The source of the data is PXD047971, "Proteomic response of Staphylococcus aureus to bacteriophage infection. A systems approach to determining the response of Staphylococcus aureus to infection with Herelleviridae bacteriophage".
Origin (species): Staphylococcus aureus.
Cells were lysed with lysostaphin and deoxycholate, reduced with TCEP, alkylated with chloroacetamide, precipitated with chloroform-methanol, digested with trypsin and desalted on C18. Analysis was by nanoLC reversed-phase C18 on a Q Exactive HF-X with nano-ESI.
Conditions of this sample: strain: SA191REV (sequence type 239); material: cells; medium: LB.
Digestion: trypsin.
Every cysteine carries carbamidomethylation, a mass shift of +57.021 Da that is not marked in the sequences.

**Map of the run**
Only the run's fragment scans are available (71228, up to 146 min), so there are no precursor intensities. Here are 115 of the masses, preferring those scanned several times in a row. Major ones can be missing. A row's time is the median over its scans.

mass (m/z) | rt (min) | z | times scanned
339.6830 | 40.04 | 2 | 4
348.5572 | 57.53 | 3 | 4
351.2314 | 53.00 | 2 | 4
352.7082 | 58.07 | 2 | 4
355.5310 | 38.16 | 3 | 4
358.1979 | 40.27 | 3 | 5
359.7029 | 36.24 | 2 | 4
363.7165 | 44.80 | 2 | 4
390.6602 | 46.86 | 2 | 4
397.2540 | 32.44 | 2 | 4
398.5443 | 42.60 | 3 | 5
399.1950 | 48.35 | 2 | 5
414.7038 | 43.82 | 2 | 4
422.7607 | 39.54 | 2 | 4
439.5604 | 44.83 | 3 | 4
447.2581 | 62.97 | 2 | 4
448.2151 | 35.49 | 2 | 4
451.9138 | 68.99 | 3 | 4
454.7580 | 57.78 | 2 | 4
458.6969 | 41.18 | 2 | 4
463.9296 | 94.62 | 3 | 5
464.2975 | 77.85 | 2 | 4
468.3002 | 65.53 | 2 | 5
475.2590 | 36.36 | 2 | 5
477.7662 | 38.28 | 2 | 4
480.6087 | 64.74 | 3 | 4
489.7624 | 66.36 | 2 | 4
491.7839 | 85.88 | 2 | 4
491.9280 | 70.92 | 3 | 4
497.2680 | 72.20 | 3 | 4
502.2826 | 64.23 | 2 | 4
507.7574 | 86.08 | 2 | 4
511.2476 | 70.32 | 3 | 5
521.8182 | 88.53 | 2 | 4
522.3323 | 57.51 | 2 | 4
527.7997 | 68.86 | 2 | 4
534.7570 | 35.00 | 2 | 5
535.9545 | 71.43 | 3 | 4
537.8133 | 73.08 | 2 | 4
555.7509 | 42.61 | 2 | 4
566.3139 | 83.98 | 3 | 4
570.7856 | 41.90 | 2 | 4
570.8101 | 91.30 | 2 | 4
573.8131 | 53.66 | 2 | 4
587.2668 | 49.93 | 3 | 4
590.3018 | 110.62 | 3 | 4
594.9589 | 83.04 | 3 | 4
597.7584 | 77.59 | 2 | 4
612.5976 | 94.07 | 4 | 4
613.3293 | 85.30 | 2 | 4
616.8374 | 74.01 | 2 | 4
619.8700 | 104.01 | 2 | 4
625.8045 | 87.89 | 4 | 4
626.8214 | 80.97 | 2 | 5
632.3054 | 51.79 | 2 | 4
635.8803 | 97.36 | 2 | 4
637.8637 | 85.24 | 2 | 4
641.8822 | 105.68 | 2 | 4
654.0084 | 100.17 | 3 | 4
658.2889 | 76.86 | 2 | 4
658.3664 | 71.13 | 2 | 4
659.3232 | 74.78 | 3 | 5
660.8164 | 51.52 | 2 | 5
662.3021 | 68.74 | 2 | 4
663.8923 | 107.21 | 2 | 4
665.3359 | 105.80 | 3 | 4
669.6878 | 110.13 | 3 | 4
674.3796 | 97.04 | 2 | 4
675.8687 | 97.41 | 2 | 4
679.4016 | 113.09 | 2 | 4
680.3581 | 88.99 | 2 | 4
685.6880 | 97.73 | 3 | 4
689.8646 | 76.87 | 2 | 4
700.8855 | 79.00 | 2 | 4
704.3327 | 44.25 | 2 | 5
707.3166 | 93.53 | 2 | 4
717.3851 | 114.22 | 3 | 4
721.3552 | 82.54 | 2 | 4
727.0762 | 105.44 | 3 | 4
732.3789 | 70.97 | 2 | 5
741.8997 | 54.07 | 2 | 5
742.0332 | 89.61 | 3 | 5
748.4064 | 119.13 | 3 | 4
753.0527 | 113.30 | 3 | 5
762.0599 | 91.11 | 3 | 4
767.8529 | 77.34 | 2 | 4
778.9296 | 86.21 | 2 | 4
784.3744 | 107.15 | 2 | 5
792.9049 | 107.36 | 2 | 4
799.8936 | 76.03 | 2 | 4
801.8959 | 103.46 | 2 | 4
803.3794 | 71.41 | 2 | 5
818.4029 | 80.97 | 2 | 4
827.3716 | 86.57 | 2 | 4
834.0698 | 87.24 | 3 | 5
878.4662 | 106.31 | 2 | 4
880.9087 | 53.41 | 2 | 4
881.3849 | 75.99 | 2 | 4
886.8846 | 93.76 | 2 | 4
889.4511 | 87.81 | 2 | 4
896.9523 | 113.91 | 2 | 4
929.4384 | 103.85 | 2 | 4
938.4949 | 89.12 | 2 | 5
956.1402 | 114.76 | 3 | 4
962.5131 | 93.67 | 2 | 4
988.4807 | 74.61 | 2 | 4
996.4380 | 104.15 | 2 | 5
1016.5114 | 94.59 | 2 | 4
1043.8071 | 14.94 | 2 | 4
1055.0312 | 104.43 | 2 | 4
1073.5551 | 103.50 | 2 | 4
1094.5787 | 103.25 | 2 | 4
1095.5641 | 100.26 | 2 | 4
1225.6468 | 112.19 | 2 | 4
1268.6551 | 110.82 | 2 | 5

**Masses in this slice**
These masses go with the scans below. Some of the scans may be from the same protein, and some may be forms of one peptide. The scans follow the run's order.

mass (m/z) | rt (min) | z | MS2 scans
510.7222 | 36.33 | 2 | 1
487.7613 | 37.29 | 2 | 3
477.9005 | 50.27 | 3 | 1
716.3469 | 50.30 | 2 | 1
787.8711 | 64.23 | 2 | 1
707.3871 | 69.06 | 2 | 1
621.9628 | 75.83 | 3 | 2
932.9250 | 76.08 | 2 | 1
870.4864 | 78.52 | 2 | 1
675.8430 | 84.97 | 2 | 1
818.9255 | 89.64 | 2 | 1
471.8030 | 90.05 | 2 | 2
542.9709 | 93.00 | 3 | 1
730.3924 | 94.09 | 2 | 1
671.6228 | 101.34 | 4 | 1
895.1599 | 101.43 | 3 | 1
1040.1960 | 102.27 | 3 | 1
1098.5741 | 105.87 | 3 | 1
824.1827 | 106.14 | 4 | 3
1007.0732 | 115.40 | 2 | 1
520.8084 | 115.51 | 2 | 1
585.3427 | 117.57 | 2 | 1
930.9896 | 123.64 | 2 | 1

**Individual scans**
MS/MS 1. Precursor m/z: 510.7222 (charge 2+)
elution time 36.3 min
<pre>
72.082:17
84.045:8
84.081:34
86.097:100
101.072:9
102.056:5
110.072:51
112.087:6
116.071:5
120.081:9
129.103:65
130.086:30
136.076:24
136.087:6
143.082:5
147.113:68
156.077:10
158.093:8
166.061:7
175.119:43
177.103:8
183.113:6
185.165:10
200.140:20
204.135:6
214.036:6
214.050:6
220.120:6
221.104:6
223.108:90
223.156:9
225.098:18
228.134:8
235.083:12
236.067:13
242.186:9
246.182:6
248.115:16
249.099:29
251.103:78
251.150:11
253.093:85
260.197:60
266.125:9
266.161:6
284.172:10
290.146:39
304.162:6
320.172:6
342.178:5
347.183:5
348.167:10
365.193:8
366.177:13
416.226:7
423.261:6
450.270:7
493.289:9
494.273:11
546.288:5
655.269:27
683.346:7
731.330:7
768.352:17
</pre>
Likeliest peptide: DHISYDDR
Probability: 0.99
Protein: Cardiolipin synthase (cls, P63800)
Peak labels: 86.097 [imm. L/I], 110.072 [imm. H], 112.087 [imm. R-NH3], 136.076 [imm. Y], 158.093 [y1-NH3+], 175.119 [y1+], 225.098 [a2+], 235.083 [b2-H2O+], 253.093 [b2+], 290.146 [y2+], 348.167 [b3-H2O+], 366.177 [b3+], 655.269 [y5+], 768.352 [y6+]

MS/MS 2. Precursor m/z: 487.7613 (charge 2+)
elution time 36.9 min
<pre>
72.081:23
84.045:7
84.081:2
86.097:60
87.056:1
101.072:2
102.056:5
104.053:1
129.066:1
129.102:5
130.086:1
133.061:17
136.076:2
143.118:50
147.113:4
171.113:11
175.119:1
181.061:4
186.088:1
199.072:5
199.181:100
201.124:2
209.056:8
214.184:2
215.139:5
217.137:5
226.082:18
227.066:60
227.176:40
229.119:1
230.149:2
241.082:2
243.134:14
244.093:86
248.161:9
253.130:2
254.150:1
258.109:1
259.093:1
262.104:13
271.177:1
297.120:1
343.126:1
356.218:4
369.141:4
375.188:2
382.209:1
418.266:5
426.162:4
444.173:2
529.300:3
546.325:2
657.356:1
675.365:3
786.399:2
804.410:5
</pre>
Likeliest peptide: AVEEQGITK
Probability: 0.99
Protein: Aconitate hydratase A (acnA, P63433)
Peak labels: 72.081 [imm. V], 84.045 [imm. E-H2O], 84.081 [imm. K-NH3], 86.097 [imm. L/I], 101.072 [imm. Q], 102.056 [imm. E], 129.102 [y1-H2O+], 130.086 [y1-NH3+], 143.118 [a2+], 147.113 [y1+], 171.113 [b2+], 201.124 [y4-NH3++], 230.149 [y2-H2O+], 248.161 [y2+], 418.266 [y4+], 444.173 [internal EEQG], 529.300 [y5-NH3+], 546.325 [y5+], 657.356 [y6-H2O+], 675.365 [y6+], 786.399 [y7-H2O+], 804.410 [y7+]

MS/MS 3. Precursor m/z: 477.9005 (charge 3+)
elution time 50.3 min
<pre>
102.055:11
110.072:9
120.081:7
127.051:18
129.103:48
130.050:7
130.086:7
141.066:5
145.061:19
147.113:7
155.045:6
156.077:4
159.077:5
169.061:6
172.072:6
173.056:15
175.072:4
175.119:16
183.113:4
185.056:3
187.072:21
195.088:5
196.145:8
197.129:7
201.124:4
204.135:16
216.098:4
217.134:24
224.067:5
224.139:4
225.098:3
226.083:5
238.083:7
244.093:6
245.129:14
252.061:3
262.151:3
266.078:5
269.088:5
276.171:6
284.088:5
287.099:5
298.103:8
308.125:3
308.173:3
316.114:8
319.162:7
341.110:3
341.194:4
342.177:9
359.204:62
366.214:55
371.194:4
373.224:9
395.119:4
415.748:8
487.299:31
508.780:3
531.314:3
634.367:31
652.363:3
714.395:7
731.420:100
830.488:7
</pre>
Likeliest peptide: DGNEGEVPFKPSR
Probability: 0.99
Protein: Aconitate hydratase A (acnA, P63433)
Peak labels: 102.055 [imm. E], 120.081 [imm. F], 145.061 [a2+], 155.045 [b2-H2O+], 159.077 [internal EG-CO], 169.061 [internal EG-H2O], 172.072 [internal GN], 173.056 [b2+], 175.119 [y1+], 187.072 [internal EG], 197.129 [internal VP], 216.098 [internal NE-CO], 217.134 [internal PF-CO], 226.083 [internal NE-H2O], 244.093 [internal NE], 245.129 [internal PF], 262.151 [y2+], 269.088 [b3-H2O+], 276.171 [internal FK], 287.099 [b3+], 298.103 [internal EGE-H2O], 316.114 [internal EGE], 341.194 [y3-H2O+], 342.177 [y3-NH3+], 359.204 [y3+], 366.214 [y6++], 373.224 [internal PFK], 415.748 [y7++], 487.299 [y4+], 508.780 [y9++], 634.367 [y5+], 714.395 [y6-NH3+], 731.420 [y6+], 830.488 [y7+]

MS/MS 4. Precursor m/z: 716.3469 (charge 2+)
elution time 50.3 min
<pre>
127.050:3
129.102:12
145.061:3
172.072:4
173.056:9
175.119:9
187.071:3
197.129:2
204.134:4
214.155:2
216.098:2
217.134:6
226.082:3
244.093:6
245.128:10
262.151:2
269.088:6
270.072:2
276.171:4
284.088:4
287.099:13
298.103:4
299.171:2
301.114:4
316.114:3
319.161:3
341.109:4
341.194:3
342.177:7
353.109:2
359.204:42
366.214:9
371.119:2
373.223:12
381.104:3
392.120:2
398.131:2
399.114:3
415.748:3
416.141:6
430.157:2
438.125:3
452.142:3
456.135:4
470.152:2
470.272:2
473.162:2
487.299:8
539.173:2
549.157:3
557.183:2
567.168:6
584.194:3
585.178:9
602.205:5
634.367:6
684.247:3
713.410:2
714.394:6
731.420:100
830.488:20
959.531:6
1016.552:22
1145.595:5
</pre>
Same neutral mass as scan 3, at another charge and at about the same time. The peaks in common include that scan's y2+, y3+, y4+, y5+, y6+, y6++, y7+ and y7++.
Likeliest peptide: DGNEGEVPFKPSR
Probability: 0.99
Protein: Aconitate hydratase A (acnA, P63433)
Peak labels: 145.061 [a2+], 172.072 [internal GN], 173.056 [b2+], 175.119 [y1+], 187.071 [internal EG], 197.129 [internal VP], 216.098 [internal NE-CO], 217.134 [internal PF-CO], 226.082 [internal NE-H2O], 244.093 [internal NE], 245.128 [internal PF], 262.151 [y2+], 269.088 [b3-H2O+], 270.072 [b3-NH3+], 276.171 [internal FK], 287.099 [b3+], 298.103 [internal EGE-H2O], 301.114 [internal GNE], 316.114 [internal EGE], 341.194 [y3-H2O+], 342.177 [y3-NH3+], 359.204 [y3+], 366.214 [y6++], 373.223 [internal PFK], 398.131 [b4-H2O+], 399.114 [b4-NH3+], 415.748 [y7++], 416.141 [b4+], 430.157 [internal NEGE], 456.135 [b5-NH3+], 470.272 [y4-NH3+], 473.162 [b5+], 487.299 [y4+], 584.194 [b6-H2O+], 585.178 [b6-NH3+], 602.205 [b6+], 634.367 [y5+], 684.247 [b7-NH3+], 713.410 [y6-H2O+], 714.394 [y6-NH3+], 731.420 [y6+], 830.488 [y7+], 959.531 [y8+], 1016.552 [y9+], 1145.595 [y10+]

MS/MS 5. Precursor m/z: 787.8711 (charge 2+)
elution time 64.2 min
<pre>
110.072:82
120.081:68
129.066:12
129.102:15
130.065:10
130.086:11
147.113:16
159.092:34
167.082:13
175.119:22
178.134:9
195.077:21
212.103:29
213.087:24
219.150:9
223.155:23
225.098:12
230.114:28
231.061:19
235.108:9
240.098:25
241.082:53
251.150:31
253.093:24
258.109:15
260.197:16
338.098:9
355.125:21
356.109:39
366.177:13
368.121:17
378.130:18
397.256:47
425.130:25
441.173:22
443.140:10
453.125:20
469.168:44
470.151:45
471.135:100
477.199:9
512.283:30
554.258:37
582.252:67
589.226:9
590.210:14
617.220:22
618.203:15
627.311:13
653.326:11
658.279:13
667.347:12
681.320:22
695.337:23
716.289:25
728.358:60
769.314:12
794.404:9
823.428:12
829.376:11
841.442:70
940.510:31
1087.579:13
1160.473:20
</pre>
Likeliest peptide: QEDDFVITDDHIK
Probability: 0.99
Protein: Aconitate hydratase A (acnA, P63433)
Peak labels: 110.072 [imm. H], 120.081 [imm. F], 129.102 [y1-H2O+], 130.086 [y1-NH3+], 147.113 [y1+], 223.155 [internal HI-CO], 225.098 [internal DH-CO], 230.114 [a2+], 231.061 [internal DD], 240.098 [b2-H2O+], 241.082 [b2-NH3+], 251.150 [internal HI], 253.093 [internal DH], 258.109 [b2+], 260.197 [y2+], 355.125 [b3-H2O+], 356.109 [b3-NH3+], 366.177 [internal DHI], 368.121 [internal DDH], 378.130 [internal DDF], 397.256 [y3+], 469.168 [internal TDDH], 470.151 [b4-H2O+], 471.135 [b4-NH3+], 477.199 [internal DDFV], 512.283 [y4+], 617.220 [b5-H2O+], 618.203 [b5-NH3+], 627.311 [y5+], 658.279 [b11++], 716.289 [b6-H2O+], 728.358 [y6+], 823.428 [y7-H2O+], 829.376 [b7-H2O+], 841.442 [y7+], 940.510 [y8+], 1087.579 [y9+], 1160.473 [b10-H2O+]

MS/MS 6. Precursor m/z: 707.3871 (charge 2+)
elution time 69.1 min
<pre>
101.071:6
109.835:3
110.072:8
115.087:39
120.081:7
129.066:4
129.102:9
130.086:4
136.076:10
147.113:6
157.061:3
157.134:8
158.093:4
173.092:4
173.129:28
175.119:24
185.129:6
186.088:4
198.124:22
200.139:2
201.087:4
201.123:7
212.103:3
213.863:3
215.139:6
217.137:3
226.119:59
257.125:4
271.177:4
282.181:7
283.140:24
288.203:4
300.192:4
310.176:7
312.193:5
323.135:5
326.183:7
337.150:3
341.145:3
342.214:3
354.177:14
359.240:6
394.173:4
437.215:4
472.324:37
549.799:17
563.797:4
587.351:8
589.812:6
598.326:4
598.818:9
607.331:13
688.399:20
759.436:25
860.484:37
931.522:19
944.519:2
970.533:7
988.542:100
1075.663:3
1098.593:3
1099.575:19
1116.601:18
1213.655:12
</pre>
Likeliest peptide: SLPQGATATDLALR
Probability: 0.99
Protein: Aconitate hydratase A (acnA, P63433)
Peak labels: 101.071 [imm. Q], 129.066 [internal GA], 157.134 [internal LA-CO], 158.093 [y1-NH3+], 173.092 [internal AT], 173.129 [a2+], 175.119 [y1+], 185.129 [internal LA], 186.088 [internal QG], 198.124 [internal PQ-CO], 201.123 [b2+], 226.119 [internal PQ], 257.125 [internal QGA], 271.177 [y2-NH3+], 283.140 [internal PQG], 288.203 [y2+], 342.214 [y3-NH3+], 354.177 [internal PQGA], 359.240 [y3+], 472.324 [y4+], 549.799 [y11-H2O++], 587.351 [y5+], 598.326 [y12-H2O++], 598.818 [y12-NH3++], 607.331 [y12++], 688.399 [y6+], 759.436 [y7+], 860.484 [y8+], 931.522 [y9+], 970.533 [y10-H2O+], 988.542 [y10+], 1098.593 [y11-H2O+], 1099.575 [y11-NH3+], 1116.601 [y11+], 1213.655 [y12+]

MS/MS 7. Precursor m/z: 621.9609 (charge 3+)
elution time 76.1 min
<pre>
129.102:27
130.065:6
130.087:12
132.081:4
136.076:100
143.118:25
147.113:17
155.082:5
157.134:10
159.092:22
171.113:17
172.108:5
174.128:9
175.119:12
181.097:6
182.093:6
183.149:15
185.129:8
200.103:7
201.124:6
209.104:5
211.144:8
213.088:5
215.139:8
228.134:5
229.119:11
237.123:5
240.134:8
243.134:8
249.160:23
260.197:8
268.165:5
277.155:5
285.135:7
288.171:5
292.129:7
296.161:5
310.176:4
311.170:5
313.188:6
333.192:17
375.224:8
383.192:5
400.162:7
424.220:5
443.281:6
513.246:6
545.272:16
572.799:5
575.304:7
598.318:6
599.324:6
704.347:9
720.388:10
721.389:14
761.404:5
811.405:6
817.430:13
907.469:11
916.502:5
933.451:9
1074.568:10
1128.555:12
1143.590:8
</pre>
Likeliest peptide: HFDLNGQSYTYYDLK
Probability: 0.60
Close rivals: something unlisted (confidence 0.40)
Protein: Aconitate hydratase A (acnA, P63433), if the peptide is right
Peak labels: 129.102 [y1-H2O+], 130.087 [y1-NH3+], 136.076 [imm. Y], 147.113 [y1+], 260.197 [y2+], 285.135 [b2+], 375.224 [y3+], 400.162 [b3+], 513.246 [b4+]

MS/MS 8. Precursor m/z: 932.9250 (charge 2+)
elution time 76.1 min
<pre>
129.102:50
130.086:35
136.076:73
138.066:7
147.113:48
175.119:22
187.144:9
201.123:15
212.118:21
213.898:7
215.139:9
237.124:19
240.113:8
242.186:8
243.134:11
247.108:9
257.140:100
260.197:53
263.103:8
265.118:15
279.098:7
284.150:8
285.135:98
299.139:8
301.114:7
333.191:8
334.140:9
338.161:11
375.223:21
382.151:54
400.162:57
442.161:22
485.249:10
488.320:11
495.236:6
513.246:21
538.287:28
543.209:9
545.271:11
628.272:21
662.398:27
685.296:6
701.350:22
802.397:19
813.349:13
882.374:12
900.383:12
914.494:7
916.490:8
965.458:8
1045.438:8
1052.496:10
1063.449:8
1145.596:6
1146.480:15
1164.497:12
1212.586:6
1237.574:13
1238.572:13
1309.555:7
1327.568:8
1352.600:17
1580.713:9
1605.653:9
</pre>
Likeliest peptide: HFDLN(deam)GQSYTYYDLK
Probability: 0.99
Protein: Aconitate hydratase A (acnA, P63433)
Peak labels: 129.102 [y1-H2O+], 130.086 [y1-NH3+], 136.076 [imm. Y], 147.113 [y1+], 237.124 [internal YT-CO], 242.186 [y2-H2O+], 247.108 [internal YT-H2O], 257.140 [a2+], 260.197 [y2+], 263.103 [internal FD], 265.118 [internal YT], 279.098 [internal YD], 285.135 [b2+], 301.114 [internal N(deam)GQ], 375.223 [y3+], 382.151 [b3-H2O+], 400.162 [b3+], 442.161 [internal YYD], 485.249 [a4+], 495.236 [b4-H2O+], 513.246 [b4+], 538.287 [y4+], 543.209 [internal TYYD], 628.272 [b5+], 685.296 [b6+], 701.350 [y5+], 802.397 [y6+], 813.349 [b7+], 882.374 [b8-H2O+], 900.383 [b8+], 965.458 [y7+], 1045.438 [b9-H2O+], 1052.496 [y8+], 1063.449 [b9+], 1146.480 [b10-H2O+], 1164.497 [b10+], 1237.574 [y10+], 1238.572 [y10+ isotope], 1309.555 [b11-H2O+], 1327.568 [b11+], 1352.600 [y11+], 1580.713 [y13+], 1605.653 [b13+]

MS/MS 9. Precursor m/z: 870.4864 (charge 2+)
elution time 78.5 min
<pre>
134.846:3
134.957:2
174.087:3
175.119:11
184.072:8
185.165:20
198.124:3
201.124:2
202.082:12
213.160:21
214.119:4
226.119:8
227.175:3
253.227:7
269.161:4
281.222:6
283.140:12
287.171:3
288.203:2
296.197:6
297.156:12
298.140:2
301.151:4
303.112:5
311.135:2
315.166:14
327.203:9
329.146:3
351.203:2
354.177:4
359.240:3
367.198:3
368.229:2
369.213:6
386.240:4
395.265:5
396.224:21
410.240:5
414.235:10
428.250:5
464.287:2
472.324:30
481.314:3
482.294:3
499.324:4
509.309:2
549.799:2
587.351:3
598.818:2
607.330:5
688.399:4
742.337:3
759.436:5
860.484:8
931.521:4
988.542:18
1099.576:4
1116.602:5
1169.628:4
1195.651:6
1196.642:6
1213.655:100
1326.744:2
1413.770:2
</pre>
Against scan 6, the neutral mass is about 326.20 Da heavier. Recurring here: scan 6's y6+, y7+, y8+, y9+, y10+, y11+, y12+ and y12++.
Likeliest peptide: LVNSLPQGATATDLALR
Probability: 0.99
Protein: Aconitate hydratase A (acnA, P63433)
Peak labels: 174.087 [internal NS-CO], 175.119 [y1+], 184.072 [internal NS-H2O], 185.165 [a2+], 198.124 [internal PQ-CO], 201.124 [internal SL], 202.082 [internal NS], 213.160 [b2+], 214.119 [internal VN], 226.119 [internal PQ], 283.140 [internal PQG], 288.203 [y2+], 297.156 [internal NSL-H2O], 301.151 [internal VNS], 315.166 [internal NSL], 327.203 [b3+], 354.177 [internal PQGA], 359.240 [y3+], 386.240 [a4+], 396.224 [b4-H2O+], 414.235 [b4+], 472.324 [y4+], 509.309 [b5-H2O+], 549.799 [y11-H2O++], 587.351 [y5+], 598.818 [y12-NH3++], 607.330 [y12++], 688.399 [y6+], 759.436 [y7+], 860.484 [y8+], 931.521 [y9+], 988.542 [y10+], 1099.576 [y11-NH3+], 1116.602 [y11+], 1195.651 [y12-H2O+], 1213.655 [y12+], 1326.744 [y13+], 1413.770 [y14+]

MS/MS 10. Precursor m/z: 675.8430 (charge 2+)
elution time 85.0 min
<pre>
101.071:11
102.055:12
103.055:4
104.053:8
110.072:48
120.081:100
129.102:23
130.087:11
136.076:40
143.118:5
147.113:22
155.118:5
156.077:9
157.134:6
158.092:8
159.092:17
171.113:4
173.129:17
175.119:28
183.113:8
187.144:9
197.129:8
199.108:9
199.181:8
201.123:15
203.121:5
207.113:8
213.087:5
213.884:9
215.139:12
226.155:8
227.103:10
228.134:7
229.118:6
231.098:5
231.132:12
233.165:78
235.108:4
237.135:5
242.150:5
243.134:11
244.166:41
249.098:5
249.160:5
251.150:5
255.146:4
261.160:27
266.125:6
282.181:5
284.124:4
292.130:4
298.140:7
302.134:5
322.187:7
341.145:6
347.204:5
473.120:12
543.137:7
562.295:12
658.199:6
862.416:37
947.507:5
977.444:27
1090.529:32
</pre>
Likeliest peptide: FILDWNSQATR
Probability: 0.99
Protein: Cardiolipin synthase (cls, P63800)
Peak labels: 101.071 [imm. Q], 120.081 [imm. F], 158.092 [y1-NH3+], 159.092 [imm. W], 175.119 [y1+], 201.123 [internal LD-CO], 229.118 [internal LD], 233.165 [a2+], 261.160 [b2+], 347.204 [y3+], 562.295 [y5+], 862.416 [y7+], 977.444 [y8+], 1090.529 [y9+]

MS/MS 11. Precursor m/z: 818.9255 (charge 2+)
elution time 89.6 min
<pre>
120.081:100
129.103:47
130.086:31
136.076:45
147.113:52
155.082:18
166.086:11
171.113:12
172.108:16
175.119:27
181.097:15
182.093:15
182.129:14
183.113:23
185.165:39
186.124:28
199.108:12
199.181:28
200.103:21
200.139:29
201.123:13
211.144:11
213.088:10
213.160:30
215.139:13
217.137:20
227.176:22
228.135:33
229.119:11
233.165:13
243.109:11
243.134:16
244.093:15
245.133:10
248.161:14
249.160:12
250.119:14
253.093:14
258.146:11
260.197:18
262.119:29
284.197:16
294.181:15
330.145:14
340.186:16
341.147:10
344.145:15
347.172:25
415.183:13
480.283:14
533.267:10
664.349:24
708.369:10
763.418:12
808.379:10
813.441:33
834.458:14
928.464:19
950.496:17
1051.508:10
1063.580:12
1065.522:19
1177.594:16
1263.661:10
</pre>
Likeliest peptide: QAFIDDLAVSSELTK
Probability: 0.50
Close rivals: QAFLDDLAVSSELTK (confidence 0.50)
Leucine and isoleucine cannot be told apart here.
Protein: Cardiolipin synthase (cls, P63800)
Peak labels for the first candidate: 120.081 [imm. F], 129.103 [y1-H2O+], 130.086 [y1-NH3+], 147.113 [y1+], 172.108 [a2+], 182.093 [b2-H2O+], 200.103 [b2+], 248.161 [y2+], 258.146 [internal AVS], 284.197 [internal LAV], 330.145 [b3-NH3+], 344.145 [internal IDD], 347.172 [b3+], 415.183 [internal DDLA], 664.349 [y6+], 763.418 [y7+], 834.458 [y8+], 1177.594 [y11+]

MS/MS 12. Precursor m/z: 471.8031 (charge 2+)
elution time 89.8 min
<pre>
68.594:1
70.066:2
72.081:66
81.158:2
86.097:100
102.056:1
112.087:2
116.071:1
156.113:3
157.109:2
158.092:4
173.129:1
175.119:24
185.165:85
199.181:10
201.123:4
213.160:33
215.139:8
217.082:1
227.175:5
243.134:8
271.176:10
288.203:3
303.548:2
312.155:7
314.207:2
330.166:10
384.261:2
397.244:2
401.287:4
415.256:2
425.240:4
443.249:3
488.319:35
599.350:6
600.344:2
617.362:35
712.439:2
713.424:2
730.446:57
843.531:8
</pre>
Likeliest peptide: VLLESLLR
Probability: 0.99
Protein: Aconitate hydratase A (acnA, P63433)
Peak labels: 72.081 [imm. V], 86.097 [imm. L/I], 102.056 [imm. E], 112.087 [imm. R-NH3], 157.109 [y1-H2O+], 158.092 [y1-NH3+], 173.129 [internal SL-CO], 175.119 [y1+], 185.165 [a2+], 199.181 [internal LL-CO], 201.123 [internal SL], 213.160 [b2+], 215.139 [internal LE-CO], 217.082 [internal ES], 227.175 [internal LL], 243.134 [internal LE], 271.176 [y2-NH3+], 288.203 [y2+], 312.155 [internal LES-H2O], 314.207 [internal SLL], 330.166 [internal LES], 384.261 [y3-NH3+], 401.287 [y3+], 443.249 [internal LLES], 488.319 [y4+], 599.350 [y5-H2O+], 617.362 [y5+], 712.439 [y6-H2O+], 713.424 [y6-NH3+], 730.446 [y6+], 843.531 [y7+]

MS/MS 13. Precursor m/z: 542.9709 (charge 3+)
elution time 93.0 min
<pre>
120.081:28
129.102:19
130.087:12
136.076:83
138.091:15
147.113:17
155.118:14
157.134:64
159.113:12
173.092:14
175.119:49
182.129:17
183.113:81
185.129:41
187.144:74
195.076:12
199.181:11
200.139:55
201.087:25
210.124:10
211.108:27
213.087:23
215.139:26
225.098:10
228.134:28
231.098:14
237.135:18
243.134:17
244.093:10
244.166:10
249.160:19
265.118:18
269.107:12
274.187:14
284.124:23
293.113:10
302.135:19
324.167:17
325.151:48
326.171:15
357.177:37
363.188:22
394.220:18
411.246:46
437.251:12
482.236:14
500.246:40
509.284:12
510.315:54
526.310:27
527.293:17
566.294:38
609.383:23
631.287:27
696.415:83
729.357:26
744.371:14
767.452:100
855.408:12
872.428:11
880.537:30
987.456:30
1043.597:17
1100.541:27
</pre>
Likeliest peptide: QVNLEYLASVVHVR
Probability: 0.99
Protein: Aconitate hydratase A (acnA, P63433)
Peak labels: 136.076 [imm. Y], 157.134 [internal LA-CO], 175.119 [y1+], 185.129 [internal LA], 200.139 [a2+], 210.124 [b2-H2O+], 211.108 [b2-NH3+], 215.139 [internal LE-CO], 228.134 [b2+], 237.135 [internal VH], 243.134 [internal LE], 265.118 [internal EY-CO], 274.187 [y2+], 293.113 [internal EY], 324.167 [b3-H2O+], 325.151 [b3-NH3+], 357.177 [internal NLE], 394.220 [y3-NH3+], 411.246 [y3+], 437.251 [b4-H2O+], 510.315 [y4+], 566.294 [b5-H2O+], 609.383 [y5+], 696.415 [y6+], 729.357 [b6-H2O+], 767.452 [y7+], 880.537 [y8+], 1043.597 [y9+]

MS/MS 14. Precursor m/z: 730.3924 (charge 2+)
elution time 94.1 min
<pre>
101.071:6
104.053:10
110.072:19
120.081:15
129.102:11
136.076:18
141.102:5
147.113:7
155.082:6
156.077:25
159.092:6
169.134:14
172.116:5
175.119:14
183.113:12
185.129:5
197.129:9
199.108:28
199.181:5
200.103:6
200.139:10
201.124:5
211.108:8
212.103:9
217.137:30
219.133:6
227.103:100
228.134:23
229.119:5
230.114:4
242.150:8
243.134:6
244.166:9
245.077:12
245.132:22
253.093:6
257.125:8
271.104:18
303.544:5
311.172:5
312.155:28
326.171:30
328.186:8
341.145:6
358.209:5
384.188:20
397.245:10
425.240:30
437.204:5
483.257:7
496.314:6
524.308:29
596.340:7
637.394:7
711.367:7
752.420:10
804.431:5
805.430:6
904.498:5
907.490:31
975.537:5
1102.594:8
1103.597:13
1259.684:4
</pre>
Likeliest peptide: INPEVPVDLVIDH
Probability: 0.99
Protein: Aconitate hydratase A (acnA, P63433)
Peak labels: 110.072 [imm. H], 156.077 [y1+], 200.139 [a2+], 211.108 [b2-NH3+], 228.134 [b2+], 253.093 [y2-H2O+], 271.104 [y2+], 312.155 [internal PVD], 326.171 [internal PEV], 328.186 [internal VDL], 341.145 [internal NPE], 384.188 [y3+], 425.240 [internal EVPV], 437.204 [b4-NH3+], 483.257 [y4+], 524.308 [internal PVDLV], 596.340 [y5+], 637.394 [internal PVDLVI], 711.367 [y6+], 907.490 [y8+]

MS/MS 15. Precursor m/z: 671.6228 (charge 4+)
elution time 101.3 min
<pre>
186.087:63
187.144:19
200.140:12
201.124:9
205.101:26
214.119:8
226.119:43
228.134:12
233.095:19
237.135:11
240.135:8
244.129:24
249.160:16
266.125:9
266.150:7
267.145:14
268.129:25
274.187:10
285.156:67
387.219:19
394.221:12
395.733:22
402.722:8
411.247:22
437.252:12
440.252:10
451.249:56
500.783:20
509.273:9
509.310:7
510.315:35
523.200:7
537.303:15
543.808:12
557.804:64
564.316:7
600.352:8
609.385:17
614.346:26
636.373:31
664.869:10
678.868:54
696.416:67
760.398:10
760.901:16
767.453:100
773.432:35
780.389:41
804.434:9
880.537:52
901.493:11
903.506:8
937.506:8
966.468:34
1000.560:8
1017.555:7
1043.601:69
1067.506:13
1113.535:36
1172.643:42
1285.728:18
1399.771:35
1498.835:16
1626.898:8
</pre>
Relative to scan 13, this peptide measures about 1056.57 Da heavier. The peaks in common include scan 13's y2+, y3+, y4+, y5+, y6+, y7+, y8+ and y9+.
Likeliest peptide: NAVPPATGIVHQVNLEYLASVVHVR
Probability: 0.99
Protein: Aconitate hydratase A (acnA, P63433)
Peak labels: 186.087 [b2+], 200.140 [internal QV-CO], 214.119 [internal VN], 228.134 [internal QV], 237.135 [internal VH], 266.125 [internal HQ], 266.150 [internal PPA], 267.145 [b3-H2O+], 268.129 [b3-NH3+], 274.187 [y2+], 285.156 [b3+], 394.221 [y3-NH3+], 411.247 [y3+], 440.252 [internal PATGI], 510.315 [y4+], 537.303 [internal PPATGI], 609.385 [y5+], 696.416 [y6+], 767.453 [y7+], 804.434 [b9-NH3+], 880.537 [y8+], 1043.601 [y9+], 1172.643 [y10+], 1285.728 [y11+], 1399.771 [y12+], 1498.835 [y13+], 1626.898 [y14+]

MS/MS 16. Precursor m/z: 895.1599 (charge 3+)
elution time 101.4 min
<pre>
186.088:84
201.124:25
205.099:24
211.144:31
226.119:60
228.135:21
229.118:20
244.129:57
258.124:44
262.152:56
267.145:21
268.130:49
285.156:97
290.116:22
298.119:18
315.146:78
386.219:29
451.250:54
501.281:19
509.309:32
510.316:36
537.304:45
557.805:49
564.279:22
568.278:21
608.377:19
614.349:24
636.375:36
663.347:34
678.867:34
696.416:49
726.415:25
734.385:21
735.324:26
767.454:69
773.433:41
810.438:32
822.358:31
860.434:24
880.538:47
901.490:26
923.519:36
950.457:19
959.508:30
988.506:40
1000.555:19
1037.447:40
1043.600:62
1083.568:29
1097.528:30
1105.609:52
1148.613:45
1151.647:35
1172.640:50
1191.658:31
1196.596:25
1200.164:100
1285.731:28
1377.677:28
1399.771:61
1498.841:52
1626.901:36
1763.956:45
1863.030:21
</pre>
Same neutral mass as scan 15, at another charge and at about the same time. Recurring here: that scan's y7+, y8+, y9+, y10+, y11+, y12+, y13+ and y14+.
Likeliest peptide: NAVPPATGIVHQVNLEYLASVVHVR
Probability: 0.99
Protein: Aconitate hydratase A (acnA, P63433)
Peak labels: 186.088 [b2+], 228.135 [internal QV], 267.145 [b3-H2O+], 268.130 [b3-NH3+], 285.156 [b3+], 510.316 [y4+], 537.304 [internal PPATGI], 696.416 [y6+], 767.454 [y7+], 880.538 [y8+], 1043.600 [y9+], 1151.647 [y21++], 1172.640 [y10+], 1191.658 [y22-NH3++], 1200.164 [y22++], 1285.731 [y11+], 1399.771 [y12+], 1498.841 [y13+], 1626.901 [y14+], 1763.956 [y15+], 1863.030 [y16+]

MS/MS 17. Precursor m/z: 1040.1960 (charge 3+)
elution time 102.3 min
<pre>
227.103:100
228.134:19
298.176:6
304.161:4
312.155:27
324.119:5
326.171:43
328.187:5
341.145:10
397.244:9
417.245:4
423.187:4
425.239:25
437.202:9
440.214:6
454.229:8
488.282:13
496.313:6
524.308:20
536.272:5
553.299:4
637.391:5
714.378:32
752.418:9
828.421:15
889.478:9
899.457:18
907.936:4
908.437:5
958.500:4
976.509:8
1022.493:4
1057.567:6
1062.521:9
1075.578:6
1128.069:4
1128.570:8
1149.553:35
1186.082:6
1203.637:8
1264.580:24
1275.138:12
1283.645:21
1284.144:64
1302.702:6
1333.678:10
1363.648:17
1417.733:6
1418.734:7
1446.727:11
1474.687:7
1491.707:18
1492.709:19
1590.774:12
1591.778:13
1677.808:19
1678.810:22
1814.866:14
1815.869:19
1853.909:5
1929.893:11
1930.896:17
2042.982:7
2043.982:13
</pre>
Against scan 14, this peptide measures about 1658.80 Da heavier. Shared peaks include scan 14's b2+. Moved by the same mass: that scan's y1+ to 1814.866 (y16+ here), y2+ to 1929.893 (y17+ here), y3+ to 2042.982 (y18+ here).
Likeliest peptide: INPEVPVDLVIDHSVQVDSYANPEALER
Probability: 0.99
Protein: Aconitate hydratase A (acnA, P63433)
Peak labels: 228.134 [b2+], 304.161 [y2+], 312.155 [internal PVD], 326.171 [internal PEV], 328.187 [internal VDL], 341.145 [internal NPE], 417.245 [y3+], 425.239 [internal EVPV], 437.202 [b4-NH3+], 440.214 [internal NPEV], 454.229 [b4+], 488.282 [y4+], 524.308 [internal PVDLV], 536.272 [b5-NH3+], 553.299 [b5+], 637.391 [internal PVDLVI], 714.378 [y6+], 828.421 [y7+], 899.457 [y8+], 907.936 [y16++], 908.437 [y16++ isotope], 976.509 [b18-H2O++], 1062.521 [y9+], 1128.069 [y20++], 1128.570 [y20++ isotope], 1149.553 [y10+], 1264.580 [y11+], 1275.138 [y23-NH3++], 1283.645 [y23++], 1363.648 [y12+], 1474.687 [y13-NH3+], 1491.707 [y13+], 1492.709 [y13+ isotope], 1590.774 [y14+], 1591.778 [y14+ isotope], 1677.808 [y15+], 1678.810 [y15+ isotope], 1814.866 [y16+], 1815.869 [y16+ isotope], 1929.893 [y17+], 1930.896 [y17+ isotope], 2042.982 [y18+], 2043.982 [y18+ isotope]

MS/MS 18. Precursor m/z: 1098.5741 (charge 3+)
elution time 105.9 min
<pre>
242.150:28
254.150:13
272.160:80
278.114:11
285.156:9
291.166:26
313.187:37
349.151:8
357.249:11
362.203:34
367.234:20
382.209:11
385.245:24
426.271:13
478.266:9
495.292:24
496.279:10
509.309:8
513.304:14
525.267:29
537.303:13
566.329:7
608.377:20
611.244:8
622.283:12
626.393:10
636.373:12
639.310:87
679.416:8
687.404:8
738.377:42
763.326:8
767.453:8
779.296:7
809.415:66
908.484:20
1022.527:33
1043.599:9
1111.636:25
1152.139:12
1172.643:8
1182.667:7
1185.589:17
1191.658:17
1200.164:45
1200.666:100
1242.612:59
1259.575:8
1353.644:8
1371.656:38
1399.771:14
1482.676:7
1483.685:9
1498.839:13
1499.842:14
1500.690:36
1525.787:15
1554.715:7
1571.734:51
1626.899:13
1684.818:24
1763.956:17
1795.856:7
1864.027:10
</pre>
Relative to scan 15, this peptide measures about 610.24 Da heavier. The peaks in common include scan 15's y7+, y9+, y10+, y12+, y13+ and y14+.
Likeliest peptide: AFDNYNAVPPATGIVHQVNLEYLASVVHVR
Probability: 0.90
Protein: Aconitate hydratase A (acnA, P63433)
Peak labels: 513.304 [y9-H2O++], 611.244 [b5+], 767.453 [y7+], 779.296 [b7-NH3+], 1043.599 [y9+], 1172.643 [y10+], 1191.658 [y22-NH3++], 1200.164 [y22++], 1200.666 [y22++ isotope], 1399.771 [y12+], 1498.839 [y13+], 1499.842 [y13+ isotope], 1626.899 [y14+], 1763.956 [y15+]
Likely interfering peptide: SIALQLAEEGYNVAVNYAGSK (2+), giving 272.160 [b3+], 291.166 [y3+], 362.203 [y4+], 385.245 [b4+], 525.267 [y5+], 639.310 [y6+], 738.377 [y7+], 809.415 [y8+], 908.484 [y9+], 1022.527 [y10+], 1185.589 [y11+], 1242.612 [y12+], 1371.656 [y13+], 1500.690 [y14+], 1571.734 [y15+], 1684.818 [y16+]

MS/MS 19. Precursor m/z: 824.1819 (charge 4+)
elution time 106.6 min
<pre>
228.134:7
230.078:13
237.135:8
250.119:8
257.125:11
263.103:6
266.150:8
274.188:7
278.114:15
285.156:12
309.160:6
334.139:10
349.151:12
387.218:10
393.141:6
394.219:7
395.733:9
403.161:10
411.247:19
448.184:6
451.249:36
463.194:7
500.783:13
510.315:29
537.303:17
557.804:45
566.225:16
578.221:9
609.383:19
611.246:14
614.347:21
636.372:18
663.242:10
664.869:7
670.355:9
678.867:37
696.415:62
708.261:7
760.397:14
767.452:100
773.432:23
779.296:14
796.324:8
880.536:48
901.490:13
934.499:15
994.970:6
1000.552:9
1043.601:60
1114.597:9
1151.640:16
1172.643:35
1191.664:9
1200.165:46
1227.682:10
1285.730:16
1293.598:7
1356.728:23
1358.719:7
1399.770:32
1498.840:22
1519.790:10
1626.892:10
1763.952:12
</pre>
The same neutral mass as scan 18, at another charge. Shared peaks include scan 18's y7+, y9+, y10+, y12+, y13+, y14+, y15+ and y22++.
Likeliest peptide: AFDNYNAVPPATGIVHQVNLEYLASVVHVR
Probability: 0.99
Protein: Aconitate hydratase A (acnA, P63433)
Peak labels: 228.134 [internal QV], 230.078 [internal DN], 237.135 [internal VH], 250.119 [internal NY-CO], 263.103 [internal FD], 266.150 [internal PPA], 274.188 [y2+], 278.114 [internal NY], 285.156 [internal NAV], 334.139 [b3+], 349.151 [internal YNA], 393.141 [internal DNY], 394.219 [y3-NH3+], 411.247 [y3+], 448.184 [b4+], 463.194 [internal NYNA], 510.315 [y4+], 537.303 [internal PPATGI], 609.383 [y5+], 611.246 [b5+], 696.415 [y6+], 708.261 [b6-NH3+], 767.452 [y7+], 779.296 [b7-NH3+], 796.324 [b7+], 880.536 [y8+], 1043.601 [y9+], 1151.640 [y21++], 1172.643 [y10+], 1200.165 [y22++], 1285.730 [y11+], 1399.770 [y12+], 1498.840 [y13+], 1626.892 [y14+], 1763.952 [y15+]

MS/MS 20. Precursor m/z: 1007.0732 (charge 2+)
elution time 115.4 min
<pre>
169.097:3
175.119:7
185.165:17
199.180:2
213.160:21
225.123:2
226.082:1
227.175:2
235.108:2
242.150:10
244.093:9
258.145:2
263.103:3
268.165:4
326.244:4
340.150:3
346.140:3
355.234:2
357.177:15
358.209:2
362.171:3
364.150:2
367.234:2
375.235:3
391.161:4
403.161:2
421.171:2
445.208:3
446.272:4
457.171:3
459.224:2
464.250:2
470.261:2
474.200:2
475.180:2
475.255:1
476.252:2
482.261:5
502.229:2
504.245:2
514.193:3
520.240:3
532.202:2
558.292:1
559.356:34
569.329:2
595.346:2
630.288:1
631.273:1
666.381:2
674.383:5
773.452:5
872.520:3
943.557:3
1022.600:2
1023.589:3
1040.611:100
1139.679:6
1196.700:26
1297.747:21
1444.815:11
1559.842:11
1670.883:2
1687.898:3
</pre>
Likeliest peptide: VILQDFTGVPAVVDLASLR
Probability: 0.99
Protein: Aconitate hydratase A (acnA, P63433)
Peak labels: 169.097 [internal PA], 175.119 [y1+], 185.165 [a2+], 199.180 [internal IL-CO], 213.160 [b2+], 227.175 [internal IL], 235.108 [internal DF-CO], 242.150 [internal LQ], 244.093 [internal QD], 258.145 [internal TGV], 263.103 [internal DF], 268.165 [internal VPA], 326.244 [b3+], 346.140 [internal DFT-H2O], 355.234 [internal ILQ], 357.177 [internal LQD], 358.209 [y3-NH3+], 364.150 [internal DFT], 367.234 [internal VPAV], 375.235 [y3+], 391.161 [internal QDF], 421.171 [internal DFTG], 446.272 [y4+], 470.261 [internal ILQD], 482.261 [internal PAVVD], 504.245 [internal LQDF], 559.356 [y5+], 569.329 [b5+], 595.346 [internal PAVVDL], 674.383 [y6+], 773.452 [y7+], 872.520 [y8+], 943.557 [y9+], 1022.600 [y10-H2O+], 1023.589 [y10-NH3+], 1040.611 [y10+], 1139.679 [y11+], 1196.700 [y12+], 1297.747 [y13+], 1444.815 [y14+], 1559.842 [y15+], 1670.883 [y16-NH3+], 1687.898 [y16+]

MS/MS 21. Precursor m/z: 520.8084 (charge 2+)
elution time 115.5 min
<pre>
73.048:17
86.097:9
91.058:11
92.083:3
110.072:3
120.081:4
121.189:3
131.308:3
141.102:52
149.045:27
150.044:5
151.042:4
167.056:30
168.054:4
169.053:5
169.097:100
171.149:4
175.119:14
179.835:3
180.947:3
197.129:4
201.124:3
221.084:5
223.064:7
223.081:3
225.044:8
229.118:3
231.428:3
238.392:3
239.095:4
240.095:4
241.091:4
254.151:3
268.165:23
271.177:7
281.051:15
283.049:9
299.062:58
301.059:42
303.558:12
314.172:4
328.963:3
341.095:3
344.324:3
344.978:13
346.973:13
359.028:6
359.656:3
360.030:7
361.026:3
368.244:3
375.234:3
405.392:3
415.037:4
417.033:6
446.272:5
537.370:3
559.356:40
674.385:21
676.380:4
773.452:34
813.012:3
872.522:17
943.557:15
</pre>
Against scan 20, this peptide measures about 972.53 Da lighter. The peaks in common include that scan's y1+, y3+, y4+, y5+, y6+, y7+, y8+ and y9+.
Likeliest peptide: PAVVDLASLR
Probability: 0.99
Protein: Aconitate hydratase A (acnA, P63433)
Peak labels: 86.097 [imm. L/I], 141.102 [a2+], 169.097 [b2+], 175.119 [y1+], 201.124 [internal SL], 229.118 [internal DL], 268.165 [b3+], 271.177 [y2-NH3+], 314.172 [internal VVD], 375.234 [y3+], 446.272 [y4+], 559.356 [y5+], 674.385 [y6+], 773.452 [y7+], 872.522 [y8+], 943.557 [y9+]

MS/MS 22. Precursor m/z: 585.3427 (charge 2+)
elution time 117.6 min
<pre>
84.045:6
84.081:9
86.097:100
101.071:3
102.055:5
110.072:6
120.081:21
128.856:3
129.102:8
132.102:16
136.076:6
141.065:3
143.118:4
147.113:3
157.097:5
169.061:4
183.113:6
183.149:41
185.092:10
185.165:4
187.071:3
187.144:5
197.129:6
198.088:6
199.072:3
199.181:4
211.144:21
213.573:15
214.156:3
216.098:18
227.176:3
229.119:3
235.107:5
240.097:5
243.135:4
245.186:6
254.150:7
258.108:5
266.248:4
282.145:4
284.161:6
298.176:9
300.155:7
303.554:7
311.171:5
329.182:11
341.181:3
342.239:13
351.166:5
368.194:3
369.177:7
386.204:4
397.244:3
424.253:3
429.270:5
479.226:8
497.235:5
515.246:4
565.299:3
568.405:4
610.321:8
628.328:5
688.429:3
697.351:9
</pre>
Likeliest peptide: EGISQLLSPIL
Probability: 0.99
Protein: Cardiolipin synthase (cls, P63800)
Peak labels: 84.045 [imm. E-H2O], 86.097 [imm. L/I], 101.071 [imm. Q], 102.055 [a1+], 132.102 [y1+], 169.061 [b2-H2O+], 187.071 [b2+], 227.176 [y2-H2O+], 245.186 [y2+], 282.145 [b3-H2O+], 298.176 [internal LSP], 300.155 [b3+], 311.171 [internal ISQ-H2O], 329.182 [internal ISQ], 342.239 [y3+], 369.177 [b4-H2O+], 386.204 [internal GISQ], 429.270 [y4+], 497.235 [b5-H2O+], 515.246 [b5+], 610.321 [b6-H2O+], 628.328 [b6+]

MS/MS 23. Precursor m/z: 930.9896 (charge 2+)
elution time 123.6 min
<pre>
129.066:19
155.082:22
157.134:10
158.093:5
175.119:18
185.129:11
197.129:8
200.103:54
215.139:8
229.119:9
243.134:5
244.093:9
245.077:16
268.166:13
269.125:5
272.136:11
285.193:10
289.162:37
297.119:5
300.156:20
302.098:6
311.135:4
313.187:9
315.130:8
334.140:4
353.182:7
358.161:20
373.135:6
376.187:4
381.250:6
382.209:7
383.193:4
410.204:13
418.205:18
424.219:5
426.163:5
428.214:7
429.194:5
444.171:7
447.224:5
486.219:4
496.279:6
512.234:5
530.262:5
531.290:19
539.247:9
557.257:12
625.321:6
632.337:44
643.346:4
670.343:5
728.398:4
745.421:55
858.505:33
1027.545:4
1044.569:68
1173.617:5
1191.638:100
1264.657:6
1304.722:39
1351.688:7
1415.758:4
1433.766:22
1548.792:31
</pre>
Likeliest peptide: GAALDELFDAILTLENR
Probability: 0.99
Protein: His repressor (yerC, W8UWG3)
Peak labels: 129.066 [b2+], 157.134 [internal AL-CO], 158.093 [y1-NH3+], 175.119 [y1+], 185.129 [internal AL], 197.129 [internal LT-H2O], 200.103 [b3+], 215.139 [internal LT], 229.119 [internal LD], 243.134 [internal EL], 244.093 [internal EN], 245.077 [internal DE], 272.136 [y2-NH3+], 285.193 [a4+], 289.162 [y2+], 300.156 [internal ALD], 313.187 [b4+], 334.140 [internal FDA], 358.161 [internal LDE], 376.187 [internal LFD], 410.204 [b5-H2O+], 418.205 [y3+], 428.214 [b5+], 447.224 [internal LFDA], 531.290 [y4+], 539.247 [b6-H2O+], 557.257 [b6+], 632.337 [y5+], 670.343 [b7+], 728.398 [y6-NH3+], 745.421 [y6+], 858.505 [y7+], 1027.545 [y9-NH3+], 1044.569 [y9+], 1173.617 [y10-H2O+], 1191.638 [y10+], 1304.722 [y11+], 1415.758 [y12-H2O+], 1433.766 [y12+], 1548.792 [y13+]

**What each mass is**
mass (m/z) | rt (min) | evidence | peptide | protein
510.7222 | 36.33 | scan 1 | DHISYDDR | cls
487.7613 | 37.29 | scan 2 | AVEEQGITK | acnA
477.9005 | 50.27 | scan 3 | DGNEGEVPFKPSR | acnA
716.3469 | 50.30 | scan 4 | DGNEGEVPFKPSR | acnA
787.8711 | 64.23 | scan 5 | QEDDFVITDDHIK | acnA
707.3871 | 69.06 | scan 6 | SLPQGATATDLALR | acnA
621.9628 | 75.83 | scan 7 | HFDLNGQSYTYYDLK (uncertain) | acnA, if the peptide is right
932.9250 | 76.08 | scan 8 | HFDLN(deam)GQSYTYYDLK | acnA
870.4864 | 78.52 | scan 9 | LVNSLPQGATATDLALR | acnA
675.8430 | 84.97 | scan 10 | FILDWNSQATR | cls
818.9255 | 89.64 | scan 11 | QAFIDDLAVSSELTK (I or L uncertain) | cls
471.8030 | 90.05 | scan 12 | VLLESLLR | acnA
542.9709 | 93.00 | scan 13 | QVNLEYLASVVHVR | acnA
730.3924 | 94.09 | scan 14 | INPEVPVDLVIDH | acnA
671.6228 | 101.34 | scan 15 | NAVPPATGIVHQVNLEYLASVVHVR | acnA
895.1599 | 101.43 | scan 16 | NAVPPATGIVHQVNLEYLASVVHVR | acnA
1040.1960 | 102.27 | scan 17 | INPEVPVDLVIDHSVQVDSYANPEALER | acnA
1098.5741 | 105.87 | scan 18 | AFDNYNAVPPATGIVHQVNLEYLASVVHVR | acnA
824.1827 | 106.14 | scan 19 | AFDNYNAVPPATGIVHQVNLEYLASVVHVR | acnA
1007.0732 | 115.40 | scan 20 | VILQDFTGVPAVVDLASLR | acnA
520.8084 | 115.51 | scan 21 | PAVVDLASLR | acnA
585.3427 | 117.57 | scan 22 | EGISQLLSPIL | cls
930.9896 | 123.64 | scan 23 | GAALDELFDAILTLENR | yerC

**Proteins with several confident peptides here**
- Scans 1, 10, 11 and 22: 4 peptides of Cardiolipin synthase (cls, P63800). These scans cover residues 285-303, 456-470 and 484-494 of its 494 residues.
- Scans 2, 3, 4, 5, 6, 8, 9, 12, 13, 14, 15, 16, 17, 18, 19, 20 and 21: 14 peptides of Aconitate hydratase A (acnA, P63433). These scans cover residues 12-35, 45-65, 73-104, 117-144, 166-195 and 254-270 of its 901 residues. Scan 7 may belong here too.